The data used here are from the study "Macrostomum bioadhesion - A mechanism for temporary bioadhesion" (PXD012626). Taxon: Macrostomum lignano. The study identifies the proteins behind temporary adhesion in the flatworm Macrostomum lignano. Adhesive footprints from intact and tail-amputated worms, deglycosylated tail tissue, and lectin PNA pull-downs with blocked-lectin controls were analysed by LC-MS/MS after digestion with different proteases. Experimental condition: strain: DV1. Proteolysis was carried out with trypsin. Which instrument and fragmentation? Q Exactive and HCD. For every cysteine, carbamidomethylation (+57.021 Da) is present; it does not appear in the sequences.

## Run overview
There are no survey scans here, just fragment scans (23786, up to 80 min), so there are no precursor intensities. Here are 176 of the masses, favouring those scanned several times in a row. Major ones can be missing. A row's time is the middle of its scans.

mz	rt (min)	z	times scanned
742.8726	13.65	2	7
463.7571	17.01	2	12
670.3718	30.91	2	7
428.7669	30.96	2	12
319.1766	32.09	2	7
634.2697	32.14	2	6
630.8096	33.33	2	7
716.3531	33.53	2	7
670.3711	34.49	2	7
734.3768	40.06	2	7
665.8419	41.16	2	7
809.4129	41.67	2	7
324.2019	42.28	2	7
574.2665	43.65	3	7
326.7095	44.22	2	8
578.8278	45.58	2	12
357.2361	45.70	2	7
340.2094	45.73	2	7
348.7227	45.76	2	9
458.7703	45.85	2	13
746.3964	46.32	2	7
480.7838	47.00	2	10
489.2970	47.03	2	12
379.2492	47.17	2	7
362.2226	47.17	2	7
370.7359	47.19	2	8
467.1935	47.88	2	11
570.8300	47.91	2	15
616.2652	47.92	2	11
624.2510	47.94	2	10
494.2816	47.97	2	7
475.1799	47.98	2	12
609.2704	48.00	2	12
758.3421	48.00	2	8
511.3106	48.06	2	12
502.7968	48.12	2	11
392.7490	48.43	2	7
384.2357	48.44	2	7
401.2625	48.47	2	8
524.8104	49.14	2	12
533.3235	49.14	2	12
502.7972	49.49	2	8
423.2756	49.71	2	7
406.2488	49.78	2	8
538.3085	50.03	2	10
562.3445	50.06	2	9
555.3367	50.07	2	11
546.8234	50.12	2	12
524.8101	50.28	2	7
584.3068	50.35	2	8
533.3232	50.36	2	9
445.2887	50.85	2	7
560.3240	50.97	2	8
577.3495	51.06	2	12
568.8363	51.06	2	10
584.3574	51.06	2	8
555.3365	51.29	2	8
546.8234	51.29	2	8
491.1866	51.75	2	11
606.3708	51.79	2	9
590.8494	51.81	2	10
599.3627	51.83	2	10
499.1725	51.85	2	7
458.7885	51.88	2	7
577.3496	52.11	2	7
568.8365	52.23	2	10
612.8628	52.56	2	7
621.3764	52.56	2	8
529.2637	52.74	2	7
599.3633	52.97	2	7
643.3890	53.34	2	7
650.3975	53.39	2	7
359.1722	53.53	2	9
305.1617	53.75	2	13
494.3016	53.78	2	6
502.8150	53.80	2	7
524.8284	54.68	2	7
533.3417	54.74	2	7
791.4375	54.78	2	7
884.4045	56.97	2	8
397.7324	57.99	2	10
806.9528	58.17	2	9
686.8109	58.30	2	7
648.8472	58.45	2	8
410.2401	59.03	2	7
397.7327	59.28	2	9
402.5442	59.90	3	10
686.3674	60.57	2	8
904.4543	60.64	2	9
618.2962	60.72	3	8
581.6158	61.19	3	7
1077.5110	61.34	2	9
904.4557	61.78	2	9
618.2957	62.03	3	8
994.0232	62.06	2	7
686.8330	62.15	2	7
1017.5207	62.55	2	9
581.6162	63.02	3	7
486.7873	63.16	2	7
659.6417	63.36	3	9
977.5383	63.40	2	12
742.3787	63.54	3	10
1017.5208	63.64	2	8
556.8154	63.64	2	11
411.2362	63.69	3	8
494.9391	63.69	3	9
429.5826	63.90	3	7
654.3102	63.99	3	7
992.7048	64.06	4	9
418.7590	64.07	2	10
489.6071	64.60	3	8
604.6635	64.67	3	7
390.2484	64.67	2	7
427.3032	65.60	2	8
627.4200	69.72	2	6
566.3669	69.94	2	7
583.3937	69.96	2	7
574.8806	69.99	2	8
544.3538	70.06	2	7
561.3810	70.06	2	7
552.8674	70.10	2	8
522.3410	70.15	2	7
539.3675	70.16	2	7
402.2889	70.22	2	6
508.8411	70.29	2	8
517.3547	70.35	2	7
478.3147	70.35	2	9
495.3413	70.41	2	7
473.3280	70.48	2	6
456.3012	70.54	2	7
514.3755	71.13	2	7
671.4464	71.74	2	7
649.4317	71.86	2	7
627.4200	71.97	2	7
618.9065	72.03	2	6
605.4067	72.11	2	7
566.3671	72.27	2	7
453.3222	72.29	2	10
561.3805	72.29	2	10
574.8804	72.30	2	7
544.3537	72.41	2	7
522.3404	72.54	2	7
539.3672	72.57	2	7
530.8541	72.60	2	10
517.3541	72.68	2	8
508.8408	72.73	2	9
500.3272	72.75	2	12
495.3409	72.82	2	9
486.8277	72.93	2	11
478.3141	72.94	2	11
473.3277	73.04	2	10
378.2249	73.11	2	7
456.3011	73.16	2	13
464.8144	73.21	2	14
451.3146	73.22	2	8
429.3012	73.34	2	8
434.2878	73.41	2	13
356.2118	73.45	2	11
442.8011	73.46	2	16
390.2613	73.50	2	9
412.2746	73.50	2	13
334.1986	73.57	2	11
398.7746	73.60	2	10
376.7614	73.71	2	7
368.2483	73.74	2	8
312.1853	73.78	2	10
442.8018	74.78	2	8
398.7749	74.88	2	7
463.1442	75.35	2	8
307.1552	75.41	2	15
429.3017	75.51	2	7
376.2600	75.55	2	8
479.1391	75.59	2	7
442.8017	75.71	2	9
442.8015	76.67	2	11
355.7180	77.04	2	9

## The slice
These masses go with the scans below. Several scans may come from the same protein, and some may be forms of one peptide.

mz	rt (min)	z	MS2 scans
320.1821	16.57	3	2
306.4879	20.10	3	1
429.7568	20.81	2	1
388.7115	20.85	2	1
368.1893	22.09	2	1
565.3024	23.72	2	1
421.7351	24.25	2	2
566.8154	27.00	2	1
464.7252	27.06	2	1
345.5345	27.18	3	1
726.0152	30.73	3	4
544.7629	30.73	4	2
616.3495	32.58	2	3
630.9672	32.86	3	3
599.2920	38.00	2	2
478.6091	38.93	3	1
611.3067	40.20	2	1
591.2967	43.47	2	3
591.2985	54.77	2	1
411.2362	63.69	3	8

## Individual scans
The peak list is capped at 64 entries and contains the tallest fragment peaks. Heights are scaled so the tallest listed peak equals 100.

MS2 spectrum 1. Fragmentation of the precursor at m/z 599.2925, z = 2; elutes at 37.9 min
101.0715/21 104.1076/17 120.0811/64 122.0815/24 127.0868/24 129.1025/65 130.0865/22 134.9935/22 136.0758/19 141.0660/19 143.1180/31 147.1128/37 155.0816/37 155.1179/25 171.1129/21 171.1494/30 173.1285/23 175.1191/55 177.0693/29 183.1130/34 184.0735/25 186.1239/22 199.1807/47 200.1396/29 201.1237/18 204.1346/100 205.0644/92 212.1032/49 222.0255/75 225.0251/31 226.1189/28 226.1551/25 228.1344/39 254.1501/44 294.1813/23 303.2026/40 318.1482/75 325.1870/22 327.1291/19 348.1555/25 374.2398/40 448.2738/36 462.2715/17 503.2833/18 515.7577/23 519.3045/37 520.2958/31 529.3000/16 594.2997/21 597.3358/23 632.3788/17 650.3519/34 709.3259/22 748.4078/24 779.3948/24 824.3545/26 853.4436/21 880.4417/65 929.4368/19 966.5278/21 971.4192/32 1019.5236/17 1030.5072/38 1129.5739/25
Leading candidate: M[Oxidation]GLTEFEAVGK (highly likely)
Source protein: Reverse transcriptase domain-containing protein (A0A1I8I7C3)
Matched peaks:
147.1128,y1
204.1346,y2
303.2026,y3
374.2398,y4
503.2833,y5
650.3519,y6
779.3948,y7
880.4417,y8
205.0644,b2
318.1482,b3
824.3545,b7
129.1025,y1-H2O
130.0865,y1-NH3
186.1239,y2-H2O
141.0660,b2-CH4SO
254.1501,b3-CH4SO
177.0693,a2
228.1344,AVG internal
348.1555,FEA internal
120.0811,imm(F)

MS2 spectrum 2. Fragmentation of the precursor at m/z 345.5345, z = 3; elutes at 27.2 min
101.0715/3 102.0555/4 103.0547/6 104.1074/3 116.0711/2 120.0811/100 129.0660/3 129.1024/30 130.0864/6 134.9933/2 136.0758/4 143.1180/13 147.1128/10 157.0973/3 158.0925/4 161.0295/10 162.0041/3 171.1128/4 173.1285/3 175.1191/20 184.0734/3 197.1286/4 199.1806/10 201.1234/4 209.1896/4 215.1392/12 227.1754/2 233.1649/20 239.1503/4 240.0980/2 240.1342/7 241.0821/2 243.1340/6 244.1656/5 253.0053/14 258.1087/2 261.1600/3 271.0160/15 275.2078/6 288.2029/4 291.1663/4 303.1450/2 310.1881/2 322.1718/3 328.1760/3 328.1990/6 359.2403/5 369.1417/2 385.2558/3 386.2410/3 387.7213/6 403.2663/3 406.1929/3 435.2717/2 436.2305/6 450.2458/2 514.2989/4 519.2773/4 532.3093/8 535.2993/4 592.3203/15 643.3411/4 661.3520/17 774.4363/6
Leading candidate: FILEEQKK (almost certain)
Source protein: Fructose-1,6-bisphosphatase isozyme 2 (A0A1I8HX50)
Matched peaks:
147.1128,y1
275.2078,y2
403.2663,y3
532.3093,y4
661.3520,y5
774.4363,y6
387.7213,y6++
261.1600,b2
129.1024,y1-H2O
130.0864,y1-NH3
385.2558,y3-H2O
386.2410,y3-NH3
514.2989,y4-H2O
643.3411,y5-H2O
322.1718,y5-H2O++
436.2305,b7-NH3++
233.1649,a2
199.1806,IL-CO internal
215.1392,LE-CO internal
227.1754,IL internal
240.0980,EQ-H2O internal
243.1340,LE internal
258.1087,EQ internal
101.0715,imm(Q)
102.0555,imm(E)
120.0811,imm(F)

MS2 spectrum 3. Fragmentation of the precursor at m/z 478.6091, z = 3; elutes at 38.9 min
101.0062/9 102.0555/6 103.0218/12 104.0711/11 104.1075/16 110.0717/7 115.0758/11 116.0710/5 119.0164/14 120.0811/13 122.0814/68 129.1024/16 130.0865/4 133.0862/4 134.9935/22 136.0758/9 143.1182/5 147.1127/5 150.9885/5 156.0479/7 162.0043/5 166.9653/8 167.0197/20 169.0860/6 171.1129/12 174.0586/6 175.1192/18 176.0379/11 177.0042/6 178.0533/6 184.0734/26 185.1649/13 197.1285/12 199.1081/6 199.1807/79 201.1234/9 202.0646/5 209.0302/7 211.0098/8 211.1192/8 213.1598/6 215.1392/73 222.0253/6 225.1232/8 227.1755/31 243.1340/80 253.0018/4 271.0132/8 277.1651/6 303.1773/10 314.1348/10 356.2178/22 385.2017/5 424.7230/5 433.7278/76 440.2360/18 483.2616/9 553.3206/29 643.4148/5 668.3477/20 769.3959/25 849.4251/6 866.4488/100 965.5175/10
Leading candidate: ILEIVPTDIHQR (almost certain)
Source protein: Fructose-1,6-bisphosphatase isozyme 2 (A0A1I8HX50)
Matched peaks:
175.1192,y1
303.1773,y2
440.2360,y3
553.3206,y4
277.1651,y4++
668.3477,y5
769.3959,y6
385.2017,y6++
866.4488,y7
433.7278,y7++
965.5175,y8
483.2616,y8++
227.1755,b2
356.2178,b3
849.4251,y7-NH3
424.7230,y7-H2O++
199.1807,a2
171.1129,PT-CO internal
185.1649,IV-CO internal
197.1285,VP internal
199.1081,PT internal
213.1598,IV internal
215.1392,LE-CO internal
225.1232,LE-H2O internal
243.1340,LE internal
314.1348,PTD internal
102.0555,imm(E)
110.0717,imm(H)

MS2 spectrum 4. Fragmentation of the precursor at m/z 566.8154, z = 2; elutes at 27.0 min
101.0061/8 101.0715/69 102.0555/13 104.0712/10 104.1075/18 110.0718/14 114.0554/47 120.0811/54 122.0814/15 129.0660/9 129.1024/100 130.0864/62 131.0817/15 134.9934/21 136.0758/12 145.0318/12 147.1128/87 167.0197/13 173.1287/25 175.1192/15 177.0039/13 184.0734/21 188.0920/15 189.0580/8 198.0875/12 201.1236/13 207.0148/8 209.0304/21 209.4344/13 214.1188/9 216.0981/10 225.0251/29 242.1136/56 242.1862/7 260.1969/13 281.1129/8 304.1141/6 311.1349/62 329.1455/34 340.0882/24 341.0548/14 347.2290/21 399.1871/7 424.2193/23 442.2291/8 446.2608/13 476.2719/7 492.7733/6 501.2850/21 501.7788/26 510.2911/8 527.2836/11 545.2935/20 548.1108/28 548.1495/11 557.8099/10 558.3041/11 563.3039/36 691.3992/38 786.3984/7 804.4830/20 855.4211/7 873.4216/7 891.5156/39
Leading candidate: [Acetyl]-AQSLKSESIK (almost certain)
Source protein: phosphoglucomutase (alpha-D-glucose-1,6-bisphosphate-dependent) (BOX15_Mlig002733g1, A0A267FSY2)
Matched peaks:
147.1128,y1
260.1969,y2
347.2290,y3
476.2719,y4
563.3039,y5
691.3992,y6
804.4830,y7
891.5156,y8
446.2608,y8++
510.2911,y9++
114.0554,b1
242.1136,b2
329.1455,b3
442.2291,b4
786.3984,b7
129.1024,y1-H2O
130.0864,y1-NH3
242.1862,y2-H2O
545.2935,y5-H2O
501.2850,y9-H2O++
501.7788,y9-NH3++
311.1349,b3-H2O
424.2193,b4-H2O
855.4211,b8-H2O
214.1188,a2
557.8099,parent-H2O++
558.3041,parent-NH3++
173.1287,SL-CO internal
198.0875,QS-H2O internal
201.1236,SL internal
216.0981,QS internal
304.1141,SES internal
101.0715,imm(Q)
102.0555,imm(E)

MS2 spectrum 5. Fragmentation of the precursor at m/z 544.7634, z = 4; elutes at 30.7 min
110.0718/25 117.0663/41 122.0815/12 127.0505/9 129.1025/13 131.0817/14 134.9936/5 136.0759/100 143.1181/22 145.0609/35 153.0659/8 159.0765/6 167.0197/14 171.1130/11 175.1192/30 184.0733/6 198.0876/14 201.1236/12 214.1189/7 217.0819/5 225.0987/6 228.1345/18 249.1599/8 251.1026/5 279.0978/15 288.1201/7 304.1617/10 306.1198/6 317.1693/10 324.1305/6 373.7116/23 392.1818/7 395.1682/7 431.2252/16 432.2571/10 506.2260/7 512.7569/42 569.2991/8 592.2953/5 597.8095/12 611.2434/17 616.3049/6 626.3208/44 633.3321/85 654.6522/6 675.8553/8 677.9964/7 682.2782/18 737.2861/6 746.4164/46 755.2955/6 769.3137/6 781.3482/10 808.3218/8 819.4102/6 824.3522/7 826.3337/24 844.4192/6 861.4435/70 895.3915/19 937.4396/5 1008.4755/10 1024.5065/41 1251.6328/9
Leading candidate: GSAGEHSEAVGGLYDISNKER (almost certain)
Source protein: Reverse transcriptase domain-containing protein (A0A1I8I7C3)
Matched peaks:
175.1192,y1
304.1617,y2
432.2571,y3
633.3321,y5
317.1693,y5++
746.4164,y6
373.7116,y6++
861.4435,y7
431.2252,y7++
1024.5065,y8
512.7569,y8++
569.2991,y9++
597.8095,y10++
1251.6328,y11
626.3208,y11++
675.8553,y12++
819.4102,y15++
592.2953,y16+++
677.9964,y19+++
145.0609,b2
755.2955,b8
826.3337,b9
616.3049,y5-NH3
844.4192,y7-NH3
127.0505,b2-H2O
198.0876,b3-H2O
737.2861,b8-H2O
808.3218,b9-H2O
117.0663,a2
131.0817,SA-CO internal
143.1181,AV-CO internal
159.0765,SA internal
171.1130,AV internal
201.1236,IS internal
214.1189,VGG internal
217.0819,SE internal
225.0987,HS internal
228.1345,AVG internal
251.1026,YD-CO internal
279.0978,YD internal
288.1201,SEA internal
306.1198,GEH-H2O internal
324.1305,GEH internal
392.1818,LYD internal
395.1682,AGEH internal
110.0718,imm(H)
136.0759,imm(Y)

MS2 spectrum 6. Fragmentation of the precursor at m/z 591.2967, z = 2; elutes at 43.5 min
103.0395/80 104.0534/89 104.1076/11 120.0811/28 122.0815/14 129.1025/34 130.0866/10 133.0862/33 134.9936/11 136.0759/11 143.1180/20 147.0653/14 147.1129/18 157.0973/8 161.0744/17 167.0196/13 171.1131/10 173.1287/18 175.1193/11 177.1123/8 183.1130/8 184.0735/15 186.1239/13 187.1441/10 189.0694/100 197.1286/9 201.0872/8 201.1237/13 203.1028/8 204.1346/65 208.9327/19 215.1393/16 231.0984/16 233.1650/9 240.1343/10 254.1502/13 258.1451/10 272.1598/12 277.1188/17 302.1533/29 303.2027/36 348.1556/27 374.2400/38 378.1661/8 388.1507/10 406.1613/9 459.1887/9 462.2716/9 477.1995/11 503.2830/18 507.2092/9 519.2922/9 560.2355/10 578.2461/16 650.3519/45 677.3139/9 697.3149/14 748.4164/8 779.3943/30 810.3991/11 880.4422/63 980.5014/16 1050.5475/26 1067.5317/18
Against scan 1, this peptide measures about 15.99 Da lighter. Recurring here: scan 1's y1, y2, y3, y4, y5, y6, y7 and y8. Shifted by that mass: that scan's b2 to 189.0694, b3 to 302.1533.
Leading candidate: MGLTEFEAVGK (almost certain)
Source protein: Reverse transcriptase domain-containing protein (A0A1I8I7C3)
Matched peaks:
147.1129,y1
204.1346,y2
303.2027,y3
374.2400,y4
503.2830,y5
650.3519,y6
779.3943,y7
880.4422,y8
1050.5475,y10
189.0694,b2
302.1533,b3
129.1025,y1-H2O
130.0866,y1-NH3
186.1239,y2-H2O
161.0744,a2
143.1180,GL-CO internal
157.0973,VG internal
171.1131,GL internal
187.1441,LT-CO internal
197.1286,LT-H2O internal
201.0872,EA internal
203.1028,TE-CO internal
215.1393,LT internal
231.0984,TE internal
254.1502,GLT-H2O internal
272.1598,GLT internal
277.1188,EF internal
348.1556,FEA internal
378.1661,TEF internal
388.1507,EFE-H2O internal
406.1613,EFE internal
477.1995,EFEA internal
507.2092,TEFE internal
104.0534,imm(M)
120.0811,imm(F)
Likely also present: ISGLIYEETR [z=2] - y1 175.1193, b2 201.1237, b3 258.1451, y5 697.3149, y6 810.3991, y8 980.5014, y9 1067.5317

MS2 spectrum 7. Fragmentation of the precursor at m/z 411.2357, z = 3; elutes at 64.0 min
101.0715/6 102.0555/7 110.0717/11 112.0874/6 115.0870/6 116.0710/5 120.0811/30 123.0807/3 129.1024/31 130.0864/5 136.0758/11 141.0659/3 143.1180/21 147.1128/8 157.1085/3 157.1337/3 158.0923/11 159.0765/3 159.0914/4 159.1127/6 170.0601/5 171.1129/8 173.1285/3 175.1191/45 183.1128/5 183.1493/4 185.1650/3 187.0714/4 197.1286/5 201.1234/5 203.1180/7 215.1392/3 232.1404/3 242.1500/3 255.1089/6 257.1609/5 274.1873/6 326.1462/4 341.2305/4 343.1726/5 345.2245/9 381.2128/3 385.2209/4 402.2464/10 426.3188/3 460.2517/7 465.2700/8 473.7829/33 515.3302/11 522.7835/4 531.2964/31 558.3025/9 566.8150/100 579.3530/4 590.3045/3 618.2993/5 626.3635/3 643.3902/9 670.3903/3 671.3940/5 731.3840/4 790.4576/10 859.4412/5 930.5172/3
Leading candidate: VADRFQLQVR (almost certain)
Source protein: Reverse transcriptase domain-containing protein (A0A1I8I7C3)
Matched peaks:
175.1191,y1
274.1873,y2
402.2464,y3
515.3302,y4
643.3902,y5
790.4576,y6
473.7829,y7++
531.2964,y8++
566.8150,y9++
171.1129,b2
157.1085,y1-H2O
158.0923,y1-NH3
257.1609,y2-NH3
385.2209,y3-NH3
626.3635,y5-NH3
465.2700,y7-NH3++
522.7835,y8-NH3++
558.3025,y9-NH3++
143.1180,a2
159.0765,AD-CO internal
187.0714,AD internal
242.1500,QL internal
343.1726,ADR internal
101.0715,imm(Q)
112.0874,imm(R-NH3)
120.0811,imm(F)
Likely also present: RLAISEVDLGR [z=3] - y2 232.1404, b3 341.2305, y3 345.2245, y4 460.2517, b6 670.3903

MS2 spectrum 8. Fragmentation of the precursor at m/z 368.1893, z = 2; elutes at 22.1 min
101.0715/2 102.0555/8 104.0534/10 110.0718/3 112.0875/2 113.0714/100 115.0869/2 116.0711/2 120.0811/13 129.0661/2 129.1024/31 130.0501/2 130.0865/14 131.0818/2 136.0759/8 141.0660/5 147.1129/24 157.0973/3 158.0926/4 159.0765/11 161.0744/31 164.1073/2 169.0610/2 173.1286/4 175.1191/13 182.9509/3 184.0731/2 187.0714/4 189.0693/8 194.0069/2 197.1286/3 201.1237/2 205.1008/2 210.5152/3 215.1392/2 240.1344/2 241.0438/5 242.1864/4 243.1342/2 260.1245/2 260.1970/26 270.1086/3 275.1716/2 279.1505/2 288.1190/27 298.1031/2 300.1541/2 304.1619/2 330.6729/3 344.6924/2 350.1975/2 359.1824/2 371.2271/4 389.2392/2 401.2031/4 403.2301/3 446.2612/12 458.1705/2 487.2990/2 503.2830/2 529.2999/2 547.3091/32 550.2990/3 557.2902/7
Leading candidate: GMTGELK (almost certain)
Source protein: Reverse transcriptase domain-containing protein (A0A1I8I7C3)
Matched peaks:
147.1129,y1
260.1970,y2
389.2392,y3
446.2612,y4
547.3091,y5
189.0693,b2
129.1024,y1-H2O
130.0865,y1-NH3
242.1864,y2-H2O
371.2271,y3-H2O
529.2999,y5-H2O
330.6729,y6-H2O++
458.1705,b5-H2O
161.0744,a2
359.1824,parent-H2O++
270.1086,TGE-H2O internal
288.1190,TGE internal
300.1541,GEL internal
401.2031,TGEL internal
102.0555,imm(E)
104.0534,imm(M)

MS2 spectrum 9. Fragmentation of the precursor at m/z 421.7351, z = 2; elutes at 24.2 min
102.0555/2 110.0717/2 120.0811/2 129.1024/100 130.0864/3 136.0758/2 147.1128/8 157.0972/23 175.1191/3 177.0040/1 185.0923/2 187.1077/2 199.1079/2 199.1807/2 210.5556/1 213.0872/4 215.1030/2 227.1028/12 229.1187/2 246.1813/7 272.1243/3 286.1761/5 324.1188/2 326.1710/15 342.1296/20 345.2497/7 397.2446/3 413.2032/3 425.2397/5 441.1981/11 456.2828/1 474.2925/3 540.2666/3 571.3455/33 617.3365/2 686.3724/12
Leading candidate: GVDPEVVK (almost certain)
Source protein: Reverse transcriptase domain-containing protein (A0A1I8I7C3)
Matched peaks:
147.1128,y1
246.1813,y2
345.2497,y3
474.2925,y4
571.3455,y5
286.1761,y5++
686.3724,y6
157.0972,b2
272.1243,b3
130.0864,y1-NH3
456.2828,y4-H2O
129.1024,a2
185.0923,DP-CO internal
187.1077,VD-CO internal
199.1079,PE-CO internal
213.0872,DP internal
215.1030,VD internal
227.1028,PE internal
229.1187,EV internal
324.1188,DPE-H2O internal
326.1710,PEV internal
342.1296,DPE internal
425.2397,PEVV internal
441.1981,VDPE internal
102.0555,imm(E)

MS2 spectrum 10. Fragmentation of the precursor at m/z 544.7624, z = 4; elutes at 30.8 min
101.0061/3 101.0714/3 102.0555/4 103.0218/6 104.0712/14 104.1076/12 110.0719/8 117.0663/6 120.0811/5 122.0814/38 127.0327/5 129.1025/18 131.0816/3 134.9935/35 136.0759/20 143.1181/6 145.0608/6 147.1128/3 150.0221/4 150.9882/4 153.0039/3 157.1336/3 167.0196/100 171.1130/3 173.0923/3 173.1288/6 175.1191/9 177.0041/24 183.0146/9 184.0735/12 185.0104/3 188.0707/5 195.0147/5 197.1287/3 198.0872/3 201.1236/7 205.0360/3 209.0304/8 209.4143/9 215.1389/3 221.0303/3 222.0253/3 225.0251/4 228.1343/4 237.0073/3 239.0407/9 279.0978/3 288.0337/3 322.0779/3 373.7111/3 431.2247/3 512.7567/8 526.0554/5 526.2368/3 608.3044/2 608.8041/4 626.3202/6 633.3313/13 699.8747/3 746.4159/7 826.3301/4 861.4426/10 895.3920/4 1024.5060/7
Same precursor as scan 5 and at about the same time. The peaks in common include scan 5's y5, y6, y6++, y7, y7++, y8, y8++ and y11++.
Leading candidate: GSAGEHSEAVGGLYDISNKER (highly likely)
Source protein: Reverse transcriptase domain-containing protein (A0A1I8I7C3)
Matched peaks:
175.1191,y1
633.3313,y5
746.4159,y6
373.7111,y6++
861.4426,y7
431.2247,y7++
1024.5060,y8
512.7567,y8++
626.3202,y11++
145.0608,b2
826.3301,b9
198.0872,b3-H2O
117.0663,a2
228.1343,AVG internal
102.0555,imm(E)
110.0719,imm(H)
136.0759,imm(Y)

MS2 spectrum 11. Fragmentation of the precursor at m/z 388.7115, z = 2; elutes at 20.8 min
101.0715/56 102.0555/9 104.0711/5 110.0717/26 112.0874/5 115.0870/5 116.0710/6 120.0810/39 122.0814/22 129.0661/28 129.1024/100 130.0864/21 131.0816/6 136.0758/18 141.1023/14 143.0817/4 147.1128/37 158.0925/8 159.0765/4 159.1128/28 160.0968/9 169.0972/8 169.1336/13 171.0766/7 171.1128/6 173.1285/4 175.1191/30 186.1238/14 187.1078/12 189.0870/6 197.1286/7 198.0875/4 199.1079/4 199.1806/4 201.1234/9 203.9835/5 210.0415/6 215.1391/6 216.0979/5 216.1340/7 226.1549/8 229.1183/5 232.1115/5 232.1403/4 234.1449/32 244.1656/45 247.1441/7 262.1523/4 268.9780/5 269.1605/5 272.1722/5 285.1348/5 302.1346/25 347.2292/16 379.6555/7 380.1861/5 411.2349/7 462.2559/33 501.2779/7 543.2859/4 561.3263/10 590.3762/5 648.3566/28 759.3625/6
Leading candidate: GASVDLSK (almost certain)
Source protein: phosphoglucomutase (alpha-D-glucose-1,6-bisphosphate-dependent) (BOX15_Mlig002733g1, A0A267FSY2)
Matched peaks:
147.1128,y1
234.1449,y2
347.2292,y3
462.2559,y4
561.3263,y5
648.3566,y6
129.0661,b2
216.0979,b3
129.1024,y1-H2O
130.0864,y1-NH3
216.1340,y2-H2O
198.0875,b3-H2O
101.0715,a2
302.1346,SVD internal

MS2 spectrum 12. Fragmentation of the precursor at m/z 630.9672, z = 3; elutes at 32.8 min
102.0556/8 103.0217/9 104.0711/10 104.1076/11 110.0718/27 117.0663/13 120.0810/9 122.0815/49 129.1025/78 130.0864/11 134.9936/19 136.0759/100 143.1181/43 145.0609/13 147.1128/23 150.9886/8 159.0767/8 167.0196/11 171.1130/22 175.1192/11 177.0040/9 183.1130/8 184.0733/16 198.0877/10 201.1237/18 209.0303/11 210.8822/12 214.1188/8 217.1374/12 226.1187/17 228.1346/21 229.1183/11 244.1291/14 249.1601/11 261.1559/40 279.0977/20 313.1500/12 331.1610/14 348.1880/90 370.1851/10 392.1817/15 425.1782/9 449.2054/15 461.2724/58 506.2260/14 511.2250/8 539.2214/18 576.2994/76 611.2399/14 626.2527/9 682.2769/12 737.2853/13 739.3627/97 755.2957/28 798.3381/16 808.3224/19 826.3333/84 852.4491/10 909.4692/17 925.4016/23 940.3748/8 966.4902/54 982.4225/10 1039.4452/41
Relative to scan 10, this peptide measures about 285.14 Da lighter. The peaks in common include scan 10's b2 and b9. Shifted by that mass, divided by the ion's charge: that scan's y5 to 348.1880 (y3 here), y6 to 461.2724 (y4 here), y7 to 576.2994 (y5 here), y8 to 739.3627 (y6 here), y8++ to 370.1851 (y6++ here).
Leading candidate: GSAGEHSEAVGGLYDISNK (almost certain)
Source protein: Reverse transcriptase domain-containing protein (A0A1I8I7C3)
Matched peaks:
147.1128,y1
261.1559,y2
348.1880,y3
461.2724,y4
576.2994,y5
739.3627,y6
370.1851,y6++
852.4491,y7
909.4692,y8
966.4902,y9
145.0609,b2
539.2214,b6
626.2527,b7
755.2957,b8
826.3333,b9
925.4016,b10
982.4225,b11
1039.4452,b12
129.1025,y1-H2O
130.0864,y1-NH3
244.1291,y2-NH3
331.1610,y3-NH3
198.0877,b3-H2O
737.2853,b8-H2O
808.3224,b9-H2O
511.2250,b12-H2O++
117.0663,a2
798.3381,a9
143.1181,AV-CO internal
159.0767,SA internal
171.1130,AV internal
183.1130,IS-H2O internal
201.1237,IS internal
214.1188,VGG internal
228.1346,AVG internal
229.1183,DI internal
279.0977,YD internal
392.1817,LYD internal
425.1782,HSEA internal
449.2054,GLYD internal
102.0556,imm(E)
110.0718,imm(H)
136.0759,imm(Y)

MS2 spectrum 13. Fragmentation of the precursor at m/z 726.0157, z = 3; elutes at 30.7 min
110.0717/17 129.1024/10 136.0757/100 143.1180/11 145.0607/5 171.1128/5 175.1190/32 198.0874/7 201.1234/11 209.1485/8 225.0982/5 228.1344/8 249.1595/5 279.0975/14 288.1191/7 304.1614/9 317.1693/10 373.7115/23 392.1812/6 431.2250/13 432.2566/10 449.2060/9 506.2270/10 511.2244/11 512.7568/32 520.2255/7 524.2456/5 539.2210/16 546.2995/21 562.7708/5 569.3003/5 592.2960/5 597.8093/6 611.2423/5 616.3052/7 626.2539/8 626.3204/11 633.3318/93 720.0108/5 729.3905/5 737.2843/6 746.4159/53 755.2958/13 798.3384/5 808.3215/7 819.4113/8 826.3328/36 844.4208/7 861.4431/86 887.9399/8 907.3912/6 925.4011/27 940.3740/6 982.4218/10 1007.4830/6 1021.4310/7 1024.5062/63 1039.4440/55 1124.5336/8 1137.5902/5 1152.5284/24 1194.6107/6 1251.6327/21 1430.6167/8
Same neutral mass as scan 5, at another charge and at about the same time. Recurring here: scan 5's y7++, y8, y8++, y9++, y10++, y11, y11++ and y15++.
Leading candidate: GSAGEHSEAVGGLYDISNKER (almost certain)
Source protein: Reverse transcriptase domain-containing protein (A0A1I8I7C3)
Matched peaks:
175.1190,y1
304.1614,y2
432.2566,y3
546.2995,y4
633.3318,y5
317.1693,y5++
746.4159,y6
373.7115,y6++
861.4431,y7
431.2250,y7++
1024.5062,y8
512.7568,y8++
1137.5902,y9
569.3003,y9++
1194.6107,y10
597.8093,y10++
1251.6327,y11
626.3204,y11++
819.4113,y15++
887.9399,y16++
145.0607,b2
539.2210,b6
626.2539,b7
755.2958,b8
826.3328,b9
925.4011,b10
982.4218,b11
1039.4440,b12
520.2255,b12++
1152.5284,b13
1430.6167,b15
616.3052,y5-NH3
729.3905,y6-NH3
844.4208,y7-NH3
1007.4830,y8-NH3
198.0874,b3-H2O
737.2843,b8-H2O
808.3215,b9-H2O
907.3912,b10-H2O
1021.4310,b12-H2O
511.2244,b12-H2O++
798.3384,a9
1124.5336,a13
720.0108,parent-H2O+++
143.1180,AV-CO internal
171.1128,AV internal
201.1234,IS internal
225.0982,HS internal
228.1344,AVG internal
279.0975,YD internal
288.1191,SEA internal
392.1812,LYD internal
449.2060,GLYD internal
110.0717,imm(H)
136.0757,imm(Y)

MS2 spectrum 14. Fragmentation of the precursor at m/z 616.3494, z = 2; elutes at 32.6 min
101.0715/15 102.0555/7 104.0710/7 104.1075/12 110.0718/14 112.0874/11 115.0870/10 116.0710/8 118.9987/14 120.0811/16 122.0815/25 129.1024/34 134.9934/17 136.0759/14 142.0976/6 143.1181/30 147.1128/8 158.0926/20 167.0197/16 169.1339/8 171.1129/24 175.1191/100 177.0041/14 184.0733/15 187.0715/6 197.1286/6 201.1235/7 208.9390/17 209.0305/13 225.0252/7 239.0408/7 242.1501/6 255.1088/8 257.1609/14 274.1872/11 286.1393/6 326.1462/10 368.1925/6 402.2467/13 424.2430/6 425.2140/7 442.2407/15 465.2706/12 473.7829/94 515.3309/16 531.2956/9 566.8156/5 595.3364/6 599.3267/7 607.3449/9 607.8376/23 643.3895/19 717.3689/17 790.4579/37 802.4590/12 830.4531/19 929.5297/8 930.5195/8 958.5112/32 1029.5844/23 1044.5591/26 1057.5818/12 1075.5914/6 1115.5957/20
The same neutral mass as scan 7, in a different charge state, but 31 min earlier. Recurring here: that scan's y2, y3, y4, y5, y6, y7++, y8++ and y9++.
Leading candidate: VADRFQLQVR (almost certain)
Source protein: Reverse transcriptase domain-containing protein (A0A1I8I7C3)
Matched peaks:
175.1191,y1
274.1872,y2
402.2467,y3
515.3309,y4
643.3895,y5
790.4579,y6
473.7829,y7++
531.2956,y8++
566.8156,y9++
171.1129,b2
286.1393,b3
442.2407,b4
717.3689,b6
830.4531,b7
958.5112,b8
1057.5818,b9
158.0926,y1-NH3
257.1609,y2-NH3
929.5297,y7-NH3
465.2706,y7-NH3++
1044.5591,y8-NH3
1115.5957,y9-NH3
425.2140,b4-NH3
143.1181,a2
802.4590,a7
930.5195,a8
1029.5844,a9
607.3449,parent-H2O++
607.8376,parent-NH3++
187.0715,AD internal
242.1501,QL internal
101.0715,imm(Q)
112.0874,imm(R-NH3)
120.0811,imm(F)

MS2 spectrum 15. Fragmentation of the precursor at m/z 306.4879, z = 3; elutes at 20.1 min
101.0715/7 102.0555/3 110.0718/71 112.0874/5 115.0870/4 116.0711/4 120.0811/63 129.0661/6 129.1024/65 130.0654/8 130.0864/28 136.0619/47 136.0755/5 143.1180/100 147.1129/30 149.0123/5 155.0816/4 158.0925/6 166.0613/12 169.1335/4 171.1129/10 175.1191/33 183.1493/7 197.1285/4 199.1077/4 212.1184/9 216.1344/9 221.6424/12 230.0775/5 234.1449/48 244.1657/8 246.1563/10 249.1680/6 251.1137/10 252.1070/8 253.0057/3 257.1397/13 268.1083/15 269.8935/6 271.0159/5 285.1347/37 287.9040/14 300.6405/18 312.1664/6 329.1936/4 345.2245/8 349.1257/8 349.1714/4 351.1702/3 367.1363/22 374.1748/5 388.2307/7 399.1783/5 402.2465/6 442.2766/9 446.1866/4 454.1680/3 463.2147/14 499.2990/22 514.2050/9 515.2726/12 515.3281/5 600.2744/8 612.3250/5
Leading candidate: GIFHNDSK (almost certain)
Source protein: Reverse transcriptase domain-containing protein (A0A1I8I7C3)
Matched peaks:
147.1129,y1
234.1449,y2
349.1714,y3
463.2147,y4
600.2744,y5
300.6405,y5++
374.1748,y6++
171.1129,b2
129.1024,y1-H2O
130.0864,y1-NH3
216.1344,y2-H2O
446.1866,y4-NH3
143.1180,a2
230.0775,ND internal
252.1070,HN internal
257.1397,FH-CO internal
285.1347,FH internal
367.1363,HND internal
399.1783,FHN internal
454.1680,HNDS internal
514.2050,FHND internal
110.0718,imm(H)
120.0811,imm(F)

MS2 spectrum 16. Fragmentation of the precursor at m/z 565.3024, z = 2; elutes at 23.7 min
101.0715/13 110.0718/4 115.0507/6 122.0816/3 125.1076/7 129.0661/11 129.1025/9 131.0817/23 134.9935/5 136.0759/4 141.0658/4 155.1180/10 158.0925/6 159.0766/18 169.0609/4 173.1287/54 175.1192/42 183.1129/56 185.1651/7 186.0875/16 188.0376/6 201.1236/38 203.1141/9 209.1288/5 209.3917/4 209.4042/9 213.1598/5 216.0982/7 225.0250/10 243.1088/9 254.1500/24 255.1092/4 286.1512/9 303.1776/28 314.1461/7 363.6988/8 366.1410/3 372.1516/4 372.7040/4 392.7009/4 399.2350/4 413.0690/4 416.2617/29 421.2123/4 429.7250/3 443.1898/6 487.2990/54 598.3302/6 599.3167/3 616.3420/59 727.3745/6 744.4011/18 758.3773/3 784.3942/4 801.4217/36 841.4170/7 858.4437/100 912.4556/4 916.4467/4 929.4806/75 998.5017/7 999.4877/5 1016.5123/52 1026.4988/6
Leading candidate: LSAGGQEALQR (almost certain)
Source protein: Reverse transcriptase domain-containing protein (A0A1I8I7C3)
Matched peaks:
175.1192,y1
303.1776,y2
416.2617,y3
487.2990,y4
616.3420,y5
744.4011,y6
372.7040,y6++
801.4217,y7
858.4437,y8
429.7250,y8++
929.4806,y9
1016.5123,y10
201.1236,b2
158.0925,y1-NH3
286.1512,y2-NH3
399.2350,y3-NH3
598.3302,y5-H2O
599.3167,y5-NH3
727.3745,y6-NH3
363.6988,y6-H2O++
784.3942,y7-NH3
392.7009,y7-NH3++
841.4170,y8-NH3
421.2123,y8-NH3++
912.4556,y9-NH3
998.5017,y10-H2O
999.4877,y10-NH3
183.1129,b2-H2O
254.1500,b3-H2O
173.1287,a2
115.0507,GG internal
129.0661,AG internal
131.0817,SA-CO internal
141.0658,SA-H2O internal
159.0766,SA internal
186.0875,GQ internal
216.0982,SAG internal
243.1088,GGQ internal
314.1461,AGGQ internal
372.1516,GGQE internal
101.0715,imm(Q)

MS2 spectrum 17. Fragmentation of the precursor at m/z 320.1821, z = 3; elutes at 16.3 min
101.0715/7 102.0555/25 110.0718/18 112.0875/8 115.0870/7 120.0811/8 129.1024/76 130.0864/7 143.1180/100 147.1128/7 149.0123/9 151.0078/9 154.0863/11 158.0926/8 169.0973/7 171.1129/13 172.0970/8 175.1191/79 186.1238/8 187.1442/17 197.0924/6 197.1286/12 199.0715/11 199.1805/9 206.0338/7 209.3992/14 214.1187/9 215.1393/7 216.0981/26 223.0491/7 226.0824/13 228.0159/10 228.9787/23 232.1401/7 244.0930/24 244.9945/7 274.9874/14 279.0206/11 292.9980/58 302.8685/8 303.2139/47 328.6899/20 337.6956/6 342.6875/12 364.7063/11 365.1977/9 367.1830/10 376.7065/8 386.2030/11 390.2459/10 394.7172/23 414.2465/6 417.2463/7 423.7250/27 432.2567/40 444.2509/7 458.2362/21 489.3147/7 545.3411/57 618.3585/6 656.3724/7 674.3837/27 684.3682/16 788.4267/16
Leading candidate: AVNEIEKR (almost certain)
Source protein: Reverse transcriptase domain-containing protein (A0A1I8I7C3)
Matched peaks:
175.1191,y1
303.2139,y2
432.2567,y3
545.3411,y4
674.3837,y5
337.6956,y5++
788.4267,y6
394.7172,y6++
444.2509,y7++
171.1129,b2
158.0926,y1-NH3
414.2465,y3-H2O
656.3724,y5-H2O
328.6899,y5-H2O++
386.2030,y6-NH3++
143.1180,a2
186.1238,VN-CO internal
214.1187,VN internal
216.0981,NE-CO internal
226.0824,NE-H2O internal
244.0930,NE internal
102.0555,imm(E)
112.0875,imm(R-NH3)

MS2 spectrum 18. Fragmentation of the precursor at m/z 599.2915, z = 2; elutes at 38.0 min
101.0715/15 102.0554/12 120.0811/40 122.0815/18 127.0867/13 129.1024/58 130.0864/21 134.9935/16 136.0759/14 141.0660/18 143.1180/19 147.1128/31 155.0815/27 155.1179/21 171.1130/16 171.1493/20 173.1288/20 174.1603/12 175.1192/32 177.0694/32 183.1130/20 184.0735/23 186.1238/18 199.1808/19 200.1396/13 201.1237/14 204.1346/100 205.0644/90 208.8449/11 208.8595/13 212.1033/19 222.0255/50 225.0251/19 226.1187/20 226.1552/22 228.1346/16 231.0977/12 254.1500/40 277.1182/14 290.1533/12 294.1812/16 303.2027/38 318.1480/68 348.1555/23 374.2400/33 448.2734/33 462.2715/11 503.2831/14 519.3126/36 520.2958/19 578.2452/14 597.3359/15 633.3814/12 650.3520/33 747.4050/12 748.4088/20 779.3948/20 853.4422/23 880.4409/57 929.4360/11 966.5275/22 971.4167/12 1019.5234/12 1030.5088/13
The same precursor as scan 1 and at about the same time. Shared peaks include that scan's y1, y2, y3, y4, y5, y6, y7 and y8.
Leading candidate: M[Oxidation]GLTEFEAVGK (highly likely)
Source protein: Reverse transcriptase domain-containing protein (A0A1I8I7C3)
Matched peaks:
147.1128,y1
204.1346,y2
303.2027,y3
374.2400,y4
503.2831,y5
650.3520,y6
779.3948,y7
880.4409,y8
205.0644,b2
318.1480,b3
129.1024,y1-H2O
130.0864,y1-NH3
186.1238,y2-H2O
141.0660,b2-CH4SO
254.1500,b3-CH4SO
177.0694,a2
290.1533,a3
228.1346,AVG internal
348.1555,FEA internal
102.0554,imm(E)
120.0811,imm(F)

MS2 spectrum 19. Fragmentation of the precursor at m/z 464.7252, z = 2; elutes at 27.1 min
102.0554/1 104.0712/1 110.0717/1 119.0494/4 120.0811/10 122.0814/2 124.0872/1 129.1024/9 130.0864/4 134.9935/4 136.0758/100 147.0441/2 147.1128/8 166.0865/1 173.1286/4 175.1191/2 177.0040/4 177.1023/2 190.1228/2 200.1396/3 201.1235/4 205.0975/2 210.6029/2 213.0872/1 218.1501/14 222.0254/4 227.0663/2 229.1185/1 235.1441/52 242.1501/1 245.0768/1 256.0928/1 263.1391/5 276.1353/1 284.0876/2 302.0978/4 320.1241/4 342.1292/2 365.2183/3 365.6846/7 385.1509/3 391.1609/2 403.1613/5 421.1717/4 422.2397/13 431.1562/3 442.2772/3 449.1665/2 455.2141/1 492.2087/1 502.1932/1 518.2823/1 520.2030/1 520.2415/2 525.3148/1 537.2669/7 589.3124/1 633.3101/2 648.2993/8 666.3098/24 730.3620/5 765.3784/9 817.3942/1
Leading candidate: YVEDGFAK (almost certain)
Source protein: Reverse transcriptase domain-containing protein (A0A1I8I7C3)
Matched peaks:
147.1128,y1
218.1501,y2
365.2183,y3
422.2397,y4
537.2669,y5
666.3098,y6
765.3784,y7
263.1391,b2
129.1024,y1-H2O
130.0864,y1-NH3
200.1396,y2-H2O
201.1235,y2-NH3
520.2415,y5-NH3
648.2993,y6-H2O
235.1441,a2
177.1023,GF-CO internal
205.0975,GF internal
227.0663,ED-H2O internal
229.1185,VE internal
245.0768,ED internal
276.1353,GFA internal
284.0876,EDG-H2O internal
302.0978,EDG internal
320.1241,DGF internal
391.1609,DGFA internal
449.1665,EDGF internal
102.0554,imm(E)
120.0811,imm(F)
136.0758,imm(Y)

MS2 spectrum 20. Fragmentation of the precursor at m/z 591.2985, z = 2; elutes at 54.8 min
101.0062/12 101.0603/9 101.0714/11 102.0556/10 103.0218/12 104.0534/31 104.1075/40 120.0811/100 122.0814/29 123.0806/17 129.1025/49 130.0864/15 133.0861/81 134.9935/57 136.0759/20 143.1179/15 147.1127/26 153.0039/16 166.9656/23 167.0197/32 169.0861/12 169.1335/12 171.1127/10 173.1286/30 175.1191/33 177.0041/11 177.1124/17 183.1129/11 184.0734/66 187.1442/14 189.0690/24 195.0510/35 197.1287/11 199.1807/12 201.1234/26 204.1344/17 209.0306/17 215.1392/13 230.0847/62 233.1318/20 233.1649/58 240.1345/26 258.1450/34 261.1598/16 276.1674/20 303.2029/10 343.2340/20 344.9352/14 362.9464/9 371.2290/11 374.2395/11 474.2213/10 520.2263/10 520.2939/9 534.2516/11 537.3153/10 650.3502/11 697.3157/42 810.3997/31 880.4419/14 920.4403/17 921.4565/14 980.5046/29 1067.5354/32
The same precursor as scan 6, but 11 min later. Recurring here: scan 6's b2, y1, y2, y3, y4, y6 and y8.
Leading candidate: MGLTEFEAVGK (almost certain)
Source protein: Reverse transcriptase domain-containing protein (A0A1I8I7C3)
Matched peaks:
147.1127,y1
204.1344,y2
303.2029,y3
374.2395,y4
650.3502,y6
880.4419,y8
189.0690,b2
129.1025,y1-H2O
130.0864,y1-NH3
102.0556,imm(E)
104.0534,imm(M)
120.0811,imm(F)

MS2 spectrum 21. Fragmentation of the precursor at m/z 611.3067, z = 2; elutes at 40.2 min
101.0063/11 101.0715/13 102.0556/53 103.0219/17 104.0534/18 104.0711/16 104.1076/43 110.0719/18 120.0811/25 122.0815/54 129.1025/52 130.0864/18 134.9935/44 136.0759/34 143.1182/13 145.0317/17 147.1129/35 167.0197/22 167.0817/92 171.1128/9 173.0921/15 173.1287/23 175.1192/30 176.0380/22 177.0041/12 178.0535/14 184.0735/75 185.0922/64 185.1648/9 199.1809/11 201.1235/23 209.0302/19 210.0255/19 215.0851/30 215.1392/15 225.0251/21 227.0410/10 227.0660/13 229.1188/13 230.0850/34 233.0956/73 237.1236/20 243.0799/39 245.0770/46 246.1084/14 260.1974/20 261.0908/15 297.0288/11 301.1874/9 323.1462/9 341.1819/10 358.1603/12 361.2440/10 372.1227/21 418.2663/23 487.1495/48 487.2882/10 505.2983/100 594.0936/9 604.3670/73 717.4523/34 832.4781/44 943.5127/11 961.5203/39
Leading candidate: EMEDLVSGTLK (almost certain)
Source protein: Reverse transcriptase domain-containing protein (A0A1I8I7C3)
Matched peaks:
147.1129,y1
260.1974,y2
361.2440,y3
418.2663,y4
505.2983,y5
604.3670,y6
717.4523,y7
832.4781,y8
961.5203,y9
261.0908,b2
129.1025,y1-H2O
130.0864,y1-NH3
487.2882,y5-H2O
943.5127,y9-H2O
243.0799,b2-H2O
372.1227,b3-H2O
487.1495,b4-H2O
102.0556,a1
233.0956,a2
246.1084,SGT internal
358.1603,EDL internal
104.0534,imm(M)

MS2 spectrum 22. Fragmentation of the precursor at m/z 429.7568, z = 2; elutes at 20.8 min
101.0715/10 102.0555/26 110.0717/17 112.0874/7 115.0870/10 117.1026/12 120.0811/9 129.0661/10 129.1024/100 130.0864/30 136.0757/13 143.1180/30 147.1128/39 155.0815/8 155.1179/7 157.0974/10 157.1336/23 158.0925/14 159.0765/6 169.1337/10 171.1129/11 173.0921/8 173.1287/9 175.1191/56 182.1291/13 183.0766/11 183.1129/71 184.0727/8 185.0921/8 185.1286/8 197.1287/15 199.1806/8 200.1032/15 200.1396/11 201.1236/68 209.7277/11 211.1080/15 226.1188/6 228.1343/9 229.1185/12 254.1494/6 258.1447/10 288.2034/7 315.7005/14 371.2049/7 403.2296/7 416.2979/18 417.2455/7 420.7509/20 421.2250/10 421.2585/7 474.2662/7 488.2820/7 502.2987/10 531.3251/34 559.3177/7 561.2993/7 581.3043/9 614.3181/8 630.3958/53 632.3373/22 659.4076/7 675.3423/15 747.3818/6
Leading candidate: EVVDRLK (more likely than not)
Source protein: Reverse transcriptase domain-containing protein (A0A1I8I7C3), if the peptide is right
Matched peaks:
147.1128,y1
416.2979,y3
531.3251,y4
630.3958,y5
315.7005,y5++
229.1185,b2
129.1024,y1-H2O
130.0864,y1-NH3
211.1080,b2-H2O
581.3043,b5-H2O
102.0555,a1
201.1236,a2
420.7509,parent-H2O++
371.2049,VDR internal
112.0874,imm(R-NH3)

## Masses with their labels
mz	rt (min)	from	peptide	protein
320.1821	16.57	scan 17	AVNEIEKR	Reverse transcriptase domain-containing protein (A0A1I8I7C3)
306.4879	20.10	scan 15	GIFHNDSK	Reverse transcriptase domain-containing protein (A0A1I8I7C3)
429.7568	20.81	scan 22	EVVDRLK (uncertain)	Reverse transcriptase domain-containing protein (A0A1I8I7C3), if the peptide is right
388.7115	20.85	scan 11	GASVDLSK	phosphoglucomutase (alpha-D-glucose-1,6-bisphosphate-dependent) (A0A267FSY2)
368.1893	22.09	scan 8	GMTGELK	Reverse transcriptase domain-containing protein (A0A1I8I7C3)
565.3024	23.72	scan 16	LSAGGQEALQR	Reverse transcriptase domain-containing protein (A0A1I8I7C3)
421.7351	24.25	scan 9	GVDPEVVK	Reverse transcriptase domain-containing protein (A0A1I8I7C3)
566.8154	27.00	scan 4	[Acetyl]-AQSLKSESIK	phosphoglucomutase (alpha-D-glucose-1,6-bisphosphate-dependent) (A0A267FSY2)
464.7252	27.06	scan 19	YVEDGFAK	Reverse transcriptase domain-containing protein (A0A1I8I7C3)
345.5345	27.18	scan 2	FILEEQKK	Fructose-1,6-bisphosphatase isozyme 2 (A0A1I8HX50)
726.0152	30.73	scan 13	GSAGEHSEAVGGLYDISNKER	Reverse transcriptase domain-containing protein (A0A1I8I7C3)
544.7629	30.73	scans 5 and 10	GSAGEHSEAVGGLYDISNKER	Reverse transcriptase domain-containing protein (A0A1I8I7C3)
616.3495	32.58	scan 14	VADRFQLQVR	Reverse transcriptase domain-containing protein (A0A1I8I7C3)
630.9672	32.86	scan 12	GSAGEHSEAVGGLYDISNK	Reverse transcriptase domain-containing protein (A0A1I8I7C3)
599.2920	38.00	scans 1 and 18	M[Oxidation]GLTEFEAVGK	Reverse transcriptase domain-containing protein (A0A1I8I7C3)
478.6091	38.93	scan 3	ILEIVPTDIHQR	Fructose-1,6-bisphosphatase isozyme 2 (A0A1I8HX50)
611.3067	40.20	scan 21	EMEDLVSGTLK	Reverse transcriptase domain-containing protein (A0A1I8I7C3)
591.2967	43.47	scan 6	MGLTEFEAVGK	Reverse transcriptase domain-containing protein (A0A1I8I7C3)
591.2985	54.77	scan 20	MGLTEFEAVGK	Reverse transcriptase domain-containing protein (A0A1I8I7C3)
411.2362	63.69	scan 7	VADRFQLQVR	Reverse transcriptase domain-containing protein (A0A1I8I7C3)

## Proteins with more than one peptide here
- Scans 1, 5, 6, 7, 8, 9, 10, 12, 13, 14, 15, 16, 17, 18, 19, 20 and 21: 11 peptides of Reverse transcriptase domain-containing protein (A0A1I8I7C3). These scans cover residues 775-792, 837-844, 877-884, 918-970 and 988-1003 of its 2047 residues. Scan 22 may belong here too.
- Scans 2 and 3: 2 peptides of Fructose-1,6-bisphosphatase isozyme 2 (A0A1I8HX50). These scans cover residues 224-231 and 511-522 of its 544 residues.
- Scans 4 and 11: 2 peptides of phosphoglucomutase (alpha-D-glucose-1,6-bisphosphate-dependent) (BOX15_Mlig002733g1, A0A267FSY2). These scans cover residues 4-13 and 165-172 of its 561 residues.